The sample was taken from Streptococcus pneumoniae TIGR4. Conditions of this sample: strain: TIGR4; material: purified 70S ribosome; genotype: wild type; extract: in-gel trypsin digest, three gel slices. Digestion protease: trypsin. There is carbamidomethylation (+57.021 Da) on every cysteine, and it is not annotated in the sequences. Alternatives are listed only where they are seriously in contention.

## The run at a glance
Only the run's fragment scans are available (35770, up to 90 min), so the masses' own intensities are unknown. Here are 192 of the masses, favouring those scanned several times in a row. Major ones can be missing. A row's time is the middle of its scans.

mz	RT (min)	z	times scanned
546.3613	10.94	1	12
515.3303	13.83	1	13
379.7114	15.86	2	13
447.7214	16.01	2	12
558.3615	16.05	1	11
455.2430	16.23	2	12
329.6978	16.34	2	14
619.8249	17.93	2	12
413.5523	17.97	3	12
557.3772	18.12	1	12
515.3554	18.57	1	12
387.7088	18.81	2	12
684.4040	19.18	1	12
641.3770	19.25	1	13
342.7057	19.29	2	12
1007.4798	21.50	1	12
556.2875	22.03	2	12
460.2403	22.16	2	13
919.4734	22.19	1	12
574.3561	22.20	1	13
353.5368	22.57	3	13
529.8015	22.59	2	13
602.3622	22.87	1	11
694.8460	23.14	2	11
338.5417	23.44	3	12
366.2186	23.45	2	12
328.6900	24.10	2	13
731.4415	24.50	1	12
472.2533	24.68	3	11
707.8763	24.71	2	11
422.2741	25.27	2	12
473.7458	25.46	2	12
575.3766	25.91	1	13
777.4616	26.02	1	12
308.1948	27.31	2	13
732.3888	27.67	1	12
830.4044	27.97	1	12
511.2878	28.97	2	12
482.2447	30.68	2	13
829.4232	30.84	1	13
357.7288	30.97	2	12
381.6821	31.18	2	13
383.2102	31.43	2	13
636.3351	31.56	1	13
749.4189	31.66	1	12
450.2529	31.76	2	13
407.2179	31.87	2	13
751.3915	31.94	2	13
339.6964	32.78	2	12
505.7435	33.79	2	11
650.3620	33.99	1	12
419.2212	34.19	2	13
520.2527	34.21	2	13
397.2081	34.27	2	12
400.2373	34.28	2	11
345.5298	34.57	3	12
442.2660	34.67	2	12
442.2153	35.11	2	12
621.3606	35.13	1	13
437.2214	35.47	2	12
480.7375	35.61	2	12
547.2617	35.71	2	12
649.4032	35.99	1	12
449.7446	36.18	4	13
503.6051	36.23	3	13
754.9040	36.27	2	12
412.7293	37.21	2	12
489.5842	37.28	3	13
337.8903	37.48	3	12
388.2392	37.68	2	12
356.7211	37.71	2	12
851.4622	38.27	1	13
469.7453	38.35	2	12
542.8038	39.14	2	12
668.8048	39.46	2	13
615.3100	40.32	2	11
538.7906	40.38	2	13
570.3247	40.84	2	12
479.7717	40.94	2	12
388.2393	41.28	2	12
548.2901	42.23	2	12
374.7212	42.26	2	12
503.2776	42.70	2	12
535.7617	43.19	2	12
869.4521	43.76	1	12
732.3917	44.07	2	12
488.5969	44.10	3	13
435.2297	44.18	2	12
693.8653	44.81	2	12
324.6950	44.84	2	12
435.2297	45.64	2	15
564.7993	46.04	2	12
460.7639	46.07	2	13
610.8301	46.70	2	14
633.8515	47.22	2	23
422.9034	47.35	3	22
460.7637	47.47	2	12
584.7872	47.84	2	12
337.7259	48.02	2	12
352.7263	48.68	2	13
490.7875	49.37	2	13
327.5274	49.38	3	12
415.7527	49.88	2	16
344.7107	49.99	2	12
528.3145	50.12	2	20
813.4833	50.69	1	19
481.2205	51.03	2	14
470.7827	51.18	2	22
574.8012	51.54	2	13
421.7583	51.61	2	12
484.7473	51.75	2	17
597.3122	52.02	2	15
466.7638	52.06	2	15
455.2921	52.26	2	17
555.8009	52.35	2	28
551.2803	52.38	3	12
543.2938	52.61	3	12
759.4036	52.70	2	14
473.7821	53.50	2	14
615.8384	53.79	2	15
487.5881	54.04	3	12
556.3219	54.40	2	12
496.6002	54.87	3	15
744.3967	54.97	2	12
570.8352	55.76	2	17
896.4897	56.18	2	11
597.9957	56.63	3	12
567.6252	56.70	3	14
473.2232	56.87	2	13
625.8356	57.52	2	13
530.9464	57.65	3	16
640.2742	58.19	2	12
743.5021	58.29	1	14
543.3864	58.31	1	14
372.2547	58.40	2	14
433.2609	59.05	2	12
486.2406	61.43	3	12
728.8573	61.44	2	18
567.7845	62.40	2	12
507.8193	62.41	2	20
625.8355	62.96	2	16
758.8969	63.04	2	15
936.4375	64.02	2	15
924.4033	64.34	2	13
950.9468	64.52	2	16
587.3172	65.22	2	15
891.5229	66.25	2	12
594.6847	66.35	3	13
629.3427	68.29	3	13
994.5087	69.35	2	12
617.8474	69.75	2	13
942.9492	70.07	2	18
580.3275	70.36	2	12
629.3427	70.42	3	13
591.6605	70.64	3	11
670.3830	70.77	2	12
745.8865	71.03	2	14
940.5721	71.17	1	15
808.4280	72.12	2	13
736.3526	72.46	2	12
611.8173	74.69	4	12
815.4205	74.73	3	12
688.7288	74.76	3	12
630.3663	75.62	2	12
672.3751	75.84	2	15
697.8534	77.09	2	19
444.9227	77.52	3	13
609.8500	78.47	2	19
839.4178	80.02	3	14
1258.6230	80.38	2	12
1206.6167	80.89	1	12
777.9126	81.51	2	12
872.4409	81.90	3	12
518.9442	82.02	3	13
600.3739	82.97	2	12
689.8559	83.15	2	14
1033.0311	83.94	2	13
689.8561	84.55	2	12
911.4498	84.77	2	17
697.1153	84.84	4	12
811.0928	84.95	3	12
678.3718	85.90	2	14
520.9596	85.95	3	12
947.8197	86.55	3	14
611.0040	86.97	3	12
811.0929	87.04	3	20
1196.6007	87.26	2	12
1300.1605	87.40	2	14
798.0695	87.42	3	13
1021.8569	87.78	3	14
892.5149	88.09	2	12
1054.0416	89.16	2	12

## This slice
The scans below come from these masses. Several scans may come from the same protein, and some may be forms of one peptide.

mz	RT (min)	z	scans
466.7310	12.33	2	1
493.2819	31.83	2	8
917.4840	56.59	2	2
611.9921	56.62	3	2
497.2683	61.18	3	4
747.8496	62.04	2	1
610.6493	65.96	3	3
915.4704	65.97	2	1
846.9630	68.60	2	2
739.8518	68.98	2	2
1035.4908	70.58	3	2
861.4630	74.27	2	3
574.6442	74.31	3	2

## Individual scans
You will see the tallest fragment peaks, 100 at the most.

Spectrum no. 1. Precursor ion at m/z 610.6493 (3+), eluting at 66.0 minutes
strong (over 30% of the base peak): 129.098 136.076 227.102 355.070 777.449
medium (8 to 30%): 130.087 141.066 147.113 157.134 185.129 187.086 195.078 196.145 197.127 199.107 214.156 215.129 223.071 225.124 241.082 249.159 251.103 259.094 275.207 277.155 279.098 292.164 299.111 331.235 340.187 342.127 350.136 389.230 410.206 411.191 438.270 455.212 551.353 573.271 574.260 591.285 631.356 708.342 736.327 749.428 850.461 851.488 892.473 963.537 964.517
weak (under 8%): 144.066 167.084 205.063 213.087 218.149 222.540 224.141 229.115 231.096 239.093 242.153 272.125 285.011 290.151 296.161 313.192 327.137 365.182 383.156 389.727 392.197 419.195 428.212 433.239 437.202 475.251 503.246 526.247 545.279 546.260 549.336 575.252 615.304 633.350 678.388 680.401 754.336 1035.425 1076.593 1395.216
Peptide: QLADYYLADPEIYKK (0.99)
What each peak is: 130.087 = y1-NH3, 136.076 = immonium Y, 147.113 = y1, 214.156 = a2, 224.141 = b2-H2O, 225.124 = b2-NH3, 242.153 = b2, 275.207 = y2, 296.161 = b3-NH3, 313.192 = b3, 340.187 = internal PEI, 342.127 = internal DPE, 350.136 = internal ADY, 389.230 = y6^2, 410.206 = b4-H2O, 411.191 = b4-NH3, 428.212 = b4, 438.270 = y3, 455.212 = internal DPEI, 503.246 = internal PEIY, 551.353 = y4, 573.271 = b5-H2O, 574.260 = b5-NH3, 591.285 = b5, 680.401 = y5, 736.327 = b6-H2O, 754.336 = b6, 777.449 = y6, 892.473 = y7, 1076.593 = y9

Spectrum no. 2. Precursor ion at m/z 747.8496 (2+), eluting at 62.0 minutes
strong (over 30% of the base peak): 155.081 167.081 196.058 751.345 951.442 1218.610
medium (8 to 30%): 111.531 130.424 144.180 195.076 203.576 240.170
Peptide: EM(ox)PGISISTSWDR (0.90)
What each peak is: 155.081 = internal PG, 751.345 = y6, 951.442 = y8, 1218.610 = y11

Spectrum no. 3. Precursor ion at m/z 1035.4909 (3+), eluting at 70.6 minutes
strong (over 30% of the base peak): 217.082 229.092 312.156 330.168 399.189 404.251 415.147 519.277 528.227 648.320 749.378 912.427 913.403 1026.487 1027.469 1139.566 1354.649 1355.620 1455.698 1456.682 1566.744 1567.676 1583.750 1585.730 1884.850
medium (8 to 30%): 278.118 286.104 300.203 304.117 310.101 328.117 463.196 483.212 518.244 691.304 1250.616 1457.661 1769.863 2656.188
Peptide: LSESELYNNAVDSVQTSQLNYTEDEKK (0.99)
What each peak is: 217.082 = internal SE, 229.092 = internal NN, 286.104 = internal SES-H2O, 304.117 = internal SES, 312.156 = b3-H2O, 330.168 = b3, 399.189 = b4-H2O, 404.251 = y3, 463.196 = internal YNNA, 519.277 = y4, 528.227 = b5-H2O, 648.320 = y5, 749.378 = y6, 912.427 = y7, 1026.487 = y8, 1139.566 = y9, 1354.649 = y11, 1455.698 = y12, 1566.744 = y13-NH3, 1583.750 = y13, 1769.863 = y15, 1884.850 = y16

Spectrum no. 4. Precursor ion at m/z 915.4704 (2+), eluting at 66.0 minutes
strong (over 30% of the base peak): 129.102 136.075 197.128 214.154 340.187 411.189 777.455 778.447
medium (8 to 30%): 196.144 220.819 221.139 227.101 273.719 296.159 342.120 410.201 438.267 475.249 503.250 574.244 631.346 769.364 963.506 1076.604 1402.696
Same neutral mass as scan 1, in a different charge state and at about the same time. Shared peaks include that scan's y3, y6 and y9.
Peptide: QLADYYLADPEIYKK (0.90)
What each peak is: 129.102 = y1-H2O, 136.075 = immonium Y, 214.154 = a2, 227.101 = internal PE, 296.159 = b3-NH3, 340.187 = internal PEI, 410.201 = b4-H2O, 411.189 = b4-NH3, 438.267 = y3, 503.250 = internal PEIY, 574.244 = b5-NH3, 631.346 = internal PEIYK, 777.455 = y6, 963.506 = y8, 1076.604 = y9

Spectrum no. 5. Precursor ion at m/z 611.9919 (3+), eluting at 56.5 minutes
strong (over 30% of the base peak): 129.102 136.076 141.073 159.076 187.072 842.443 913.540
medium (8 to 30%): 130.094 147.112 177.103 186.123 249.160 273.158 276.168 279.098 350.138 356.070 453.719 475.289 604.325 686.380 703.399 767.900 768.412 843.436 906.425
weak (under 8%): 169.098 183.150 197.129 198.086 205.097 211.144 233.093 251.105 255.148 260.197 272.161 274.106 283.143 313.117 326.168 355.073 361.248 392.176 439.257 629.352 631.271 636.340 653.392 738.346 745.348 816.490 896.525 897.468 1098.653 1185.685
Peptide: GEIYDASGKPLVENTLK (0.50); GEIYDASGKPLVENTIK (0.50)
These differ only by I and L, which have the same mass.
What each peak is, assuming the first: 129.102 = y1-H2O, 136.076 = immonium Y, 147.112 = y1, 159.076 = a2, 183.150 = internal PL-CO, 186.123 = internal GK, 187.072 = b2, 211.144 = internal PL, 251.105 = internal YD-CO, 255.148 = internal SGK-H2O, 260.197 = y2, 272.161 = a3, 273.158 = internal SGK, 274.106 = internal DAS, 279.098 = internal YD, 350.138 = internal YDA, 361.248 = y3, 439.257 = internal PLVE, 475.289 = y4, 604.325 = y5, 631.271 = b6-H2O, 686.380 = y13^2, 703.399 = y6, 816.490 = y7, 913.540 = y8, 1098.653 = y10, 1185.685 = y11

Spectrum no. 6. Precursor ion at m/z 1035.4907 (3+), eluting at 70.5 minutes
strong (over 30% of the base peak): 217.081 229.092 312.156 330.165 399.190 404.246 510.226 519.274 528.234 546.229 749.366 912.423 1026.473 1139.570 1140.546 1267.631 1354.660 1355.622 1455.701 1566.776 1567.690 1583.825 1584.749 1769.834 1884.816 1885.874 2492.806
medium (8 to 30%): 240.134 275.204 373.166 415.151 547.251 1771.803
Same precursor as scan 3 and at about the same time. Recurring here: that scan's y4, y6, y7, y8, y9, y11, y12 and y15.
Peptide: LSESELYNNAVDSVQTSQLNYTEDEKK (0.90)
What each peak is: 217.081 = internal SE, 229.092 = internal NN, 275.204 = y2, 312.156 = b3-H2O, 330.165 = b3, 399.190 = b4-H2O, 404.246 = y3, 519.274 = y4, 528.234 = b5-H2O, 749.366 = y6, 912.423 = y7, 1026.473 = y8, 1139.570 = y9, 1267.631 = y10, 1354.660 = y11, 1455.701 = y12, 1769.834 = y15

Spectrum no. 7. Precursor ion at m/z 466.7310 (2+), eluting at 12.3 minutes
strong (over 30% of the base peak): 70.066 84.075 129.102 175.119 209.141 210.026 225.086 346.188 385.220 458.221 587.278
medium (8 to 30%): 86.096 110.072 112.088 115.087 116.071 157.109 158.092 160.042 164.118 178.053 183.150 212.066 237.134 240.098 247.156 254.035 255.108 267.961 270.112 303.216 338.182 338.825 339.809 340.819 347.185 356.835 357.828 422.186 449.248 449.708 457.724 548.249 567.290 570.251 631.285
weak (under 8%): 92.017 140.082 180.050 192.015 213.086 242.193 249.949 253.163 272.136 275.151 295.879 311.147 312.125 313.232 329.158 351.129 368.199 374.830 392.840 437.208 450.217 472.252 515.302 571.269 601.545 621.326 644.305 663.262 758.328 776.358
Peptide: RLDSDGNR (0.99)
What each peak is: 86.096 = immonium L/I, 112.088 = immonium R-NH3, 157.109 = y1-H2O, 158.092 = y1-NH3, 175.119 = y1, 242.193 = a2, 253.163 = b2-NH3, 272.136 = y2-NH3, 329.158 = y3-NH3, 346.188 = y3, 368.199 = b3-NH3, 385.220 = b3, 457.724 = p-H2O^2, 458.221 = p-NH3^2, 472.252 = b4, 548.249 = y5, 570.251 = b5-NH3, 587.278 = b5, 644.305 = b6, 663.262 = y6, 758.328 = b7, 776.358 = y7

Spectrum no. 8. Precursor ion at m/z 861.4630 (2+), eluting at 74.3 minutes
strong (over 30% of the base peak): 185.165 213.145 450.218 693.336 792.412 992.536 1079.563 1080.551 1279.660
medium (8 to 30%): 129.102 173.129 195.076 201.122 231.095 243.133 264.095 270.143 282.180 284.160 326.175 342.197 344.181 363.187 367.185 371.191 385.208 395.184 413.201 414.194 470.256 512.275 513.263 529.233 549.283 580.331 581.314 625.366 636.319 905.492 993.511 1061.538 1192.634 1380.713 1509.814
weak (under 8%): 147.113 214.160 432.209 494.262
Peptide: VLETSLSSIVGSVSSEK (0.99)
What each peak is: 129.102 = y1-H2O, 147.113 = y1, 173.129 = internal SL-CO, 185.165 = a2, 201.122 = internal SL, 231.095 = internal ET, 243.133 = internal LE, 342.197 = b3, 344.181 = internal LET, 363.187 = y3, 432.209 = y4-H2O, 450.218 = y4, 512.275 = b5-H2O, 549.283 = y5, 625.366 = b6-H2O, 636.319 = y6, 693.336 = y7, 792.412 = y8, 905.492 = y9, 992.536 = y10, 1061.538 = y11-H2O, 1079.563 = y11, 1192.634 = y12, 1279.660 = y13, 1380.713 = y14

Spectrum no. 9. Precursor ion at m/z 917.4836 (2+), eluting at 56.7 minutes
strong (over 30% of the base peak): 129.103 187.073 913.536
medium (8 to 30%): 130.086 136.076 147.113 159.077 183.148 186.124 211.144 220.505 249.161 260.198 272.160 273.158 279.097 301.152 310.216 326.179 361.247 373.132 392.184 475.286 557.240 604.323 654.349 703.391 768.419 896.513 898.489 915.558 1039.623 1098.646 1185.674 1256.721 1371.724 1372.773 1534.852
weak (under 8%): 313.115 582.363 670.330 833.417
Peptide: GEIYDASGKPLVENTLK (0.50); GEIYDASGKPLVENTIK (0.50)
These differ only by I and L, which have the same mass.
What each peak is, assuming the first: 129.103 = y1-H2O, 130.086 = y1-NH3, 136.076 = immonium Y, 147.113 = y1, 159.077 = a2, 183.148 = internal PL-CO, 186.124 = internal GK, 187.073 = b2, 211.144 = internal PL, 260.198 = y2, 272.160 = a3, 279.097 = internal YD, 361.247 = y3, 392.184 = internal IYD, 475.286 = y4, 604.323 = y5, 654.349 = internal PLVENT, 703.391 = y6, 896.513 = y8-NH3, 913.536 = y8, 1098.646 = y10, 1185.674 = y11, 1256.721 = y12, 1371.724 = y13

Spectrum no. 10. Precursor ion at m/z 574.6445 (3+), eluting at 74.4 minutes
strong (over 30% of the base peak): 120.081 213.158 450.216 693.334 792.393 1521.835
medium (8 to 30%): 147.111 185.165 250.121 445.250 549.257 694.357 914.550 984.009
The same neutral mass as scan 8, in a different charge state and at about the same time. Recurring here: that scan's y1, y4 and y7.
Peptide: VLETSLSSIVGSVSSEK (0.90)
What each peak is: 147.111 = y1, 185.165 = a2, 213.158 = b2, 450.216 = y4, 693.334 = y7

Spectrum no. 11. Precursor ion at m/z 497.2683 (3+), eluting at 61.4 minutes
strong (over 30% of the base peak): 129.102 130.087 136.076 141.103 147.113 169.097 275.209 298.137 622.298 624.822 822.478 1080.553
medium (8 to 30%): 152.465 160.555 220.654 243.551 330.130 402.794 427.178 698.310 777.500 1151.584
Peptide: AGLPAEEAEAYLKK (0.90)
What each peak is: 129.102 = y1-H2O, 130.087 = y1-NH3, 136.076 = immonium Y, 147.113 = y1, 275.209 = y2, 298.137 = internal PAE, 330.130 = internal AEE, 427.178 = internal PAEE, 624.822 = y11^2, 822.478 = y7, 1080.553 = y9, 1151.584 = y10

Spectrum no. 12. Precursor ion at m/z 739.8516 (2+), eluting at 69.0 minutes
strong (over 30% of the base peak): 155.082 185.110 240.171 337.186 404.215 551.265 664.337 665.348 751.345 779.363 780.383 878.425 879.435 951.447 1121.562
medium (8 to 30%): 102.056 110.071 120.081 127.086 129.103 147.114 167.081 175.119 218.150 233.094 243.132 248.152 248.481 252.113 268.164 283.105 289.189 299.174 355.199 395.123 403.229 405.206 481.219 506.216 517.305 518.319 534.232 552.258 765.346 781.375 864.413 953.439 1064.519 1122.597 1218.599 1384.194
Relative to scan 2, this peptide measures about 16.00 Da lighter. The peaks in common include scan 2's y6, y8 and y11.
Peptide: EMPGISISTSWDR (0.99)
What each peak is: 102.056 = a1, 175.119 = y1, 233.094 = a2, 268.164 = internal PGI, 751.345 = y6, 864.413 = y7, 951.447 = y8, 1064.519 = y9, 1121.562 = y10, 1218.599 = y11

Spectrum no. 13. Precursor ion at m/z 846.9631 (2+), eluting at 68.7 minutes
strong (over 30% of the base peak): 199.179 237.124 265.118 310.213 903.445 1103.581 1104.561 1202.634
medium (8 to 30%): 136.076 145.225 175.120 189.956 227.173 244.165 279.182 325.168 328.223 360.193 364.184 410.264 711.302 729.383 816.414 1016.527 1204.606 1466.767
Peptide: LLTYVSISSPNLTER (0.99)
What each peak is: 136.076 = immonium Y, 175.120 = y1, 199.179 = a2, 227.173 = b2, 237.124 = internal TY-CO, 265.118 = internal TY, 310.213 = b3-H2O, 328.223 = b3, 364.184 = internal TYV, 729.383 = y6, 816.414 = y7, 903.445 = y8, 1016.527 = y9, 1103.581 = y10, 1202.634 = y11, 1466.767 = y13

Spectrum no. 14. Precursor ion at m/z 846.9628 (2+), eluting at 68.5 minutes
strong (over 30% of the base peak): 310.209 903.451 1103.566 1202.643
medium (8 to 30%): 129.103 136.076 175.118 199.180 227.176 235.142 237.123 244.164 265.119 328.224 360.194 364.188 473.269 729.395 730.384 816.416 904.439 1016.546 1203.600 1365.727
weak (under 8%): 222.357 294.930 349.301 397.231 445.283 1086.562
The same precursor as scan 13 and at about the same time. Recurring here: scan 13's b3, y1, y6, y7, y8, y9, y10 and y11.
Peptide: LLTYVSISSPNLTER (0.99)
What each peak is: 136.076 = immonium Y, 175.118 = y1, 199.180 = a2, 227.176 = b2, 237.123 = internal TY-CO, 265.119 = internal TY, 310.209 = b3-H2O, 328.224 = b3, 364.188 = internal TYV, 473.269 = b4-H2O, 729.395 = y6, 816.416 = y7, 903.451 = y8, 1016.546 = y9, 1086.562 = y10-NH3, 1103.566 = y10, 1202.643 = y11, 1365.727 = y12

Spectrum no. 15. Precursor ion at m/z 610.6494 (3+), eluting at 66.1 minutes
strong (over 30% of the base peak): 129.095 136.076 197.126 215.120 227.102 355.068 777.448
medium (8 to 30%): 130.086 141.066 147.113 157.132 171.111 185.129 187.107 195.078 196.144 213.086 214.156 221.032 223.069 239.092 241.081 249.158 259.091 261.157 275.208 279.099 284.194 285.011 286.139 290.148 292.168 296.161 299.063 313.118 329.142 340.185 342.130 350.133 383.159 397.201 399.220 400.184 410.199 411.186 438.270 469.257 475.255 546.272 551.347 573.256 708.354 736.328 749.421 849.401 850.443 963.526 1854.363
The same neutral mass as scan 4, at another charge and at about the same time. The peaks in common include scan 4's y3, y6 and y8.
Peptide: QLADYYLADPEIYKK (0.90)
What each peak is: 130.086 = y1-NH3, 136.076 = immonium Y, 147.113 = y1, 214.156 = a2, 275.208 = y2, 296.161 = b3-NH3, 340.185 = internal PEI, 342.130 = internal DPE, 350.133 = internal ADY, 410.199 = b4-H2O, 411.186 = b4-NH3, 438.270 = y3, 551.347 = y4, 573.256 = b5-H2O, 736.328 = b6-H2O, 777.448 = y6, 849.401 = b7-H2O, 963.526 = y8

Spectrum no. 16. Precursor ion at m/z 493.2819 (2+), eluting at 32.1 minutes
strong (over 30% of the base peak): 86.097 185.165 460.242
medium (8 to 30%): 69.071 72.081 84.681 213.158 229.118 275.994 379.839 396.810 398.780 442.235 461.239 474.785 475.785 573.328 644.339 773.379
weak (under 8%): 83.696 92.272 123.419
Peptide: IVEALPSEK (0.90)
What each peak is: 72.081 = immonium V, 86.097 = immonium L/I, 185.165 = a2, 213.158 = b2, 229.118 = internal VE, 442.235 = y4-H2O, 460.242 = y4, 573.328 = y5

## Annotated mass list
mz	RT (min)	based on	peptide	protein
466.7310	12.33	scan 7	RLDSDGNR	penA
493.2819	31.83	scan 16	IVEALPSEK	penA
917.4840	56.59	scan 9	GEIYDASGKPLVENTLK (I or L uncertain)	penA
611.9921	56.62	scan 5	GEIYDASGKPLVENTLK (I or L uncertain)	penA
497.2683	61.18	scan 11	AGLPAEEAEAYLKK	penA
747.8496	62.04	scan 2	EM(ox)PGISISTSWDR	penA
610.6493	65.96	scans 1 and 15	QLADYYLADPEIYKK	penA
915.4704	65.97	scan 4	QLADYYLADPEIYKK	penA
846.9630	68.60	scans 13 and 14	LLTYVSISSPNLTER	penA
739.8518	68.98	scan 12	EMPGISISTSWDR	penA
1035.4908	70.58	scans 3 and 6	LSESELYNNAVDSVQTSQLNYTEDEKK	penA
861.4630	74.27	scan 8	VLETSLSSIVGSVSSEK	penA
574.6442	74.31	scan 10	VLETSLSSIVGSVSSEK	penA

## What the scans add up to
- Scans 1, 2, 3, 4, 5, 6, 7, 8, 9, 10, 11, 12, 13, 14, 15 and 16: 9 peptides of Penicillin-binding protein 2B (penA, P0A3M5). These scans cover residues 61-77, 100-173, 211-223 and 225-255 of its 680 residues.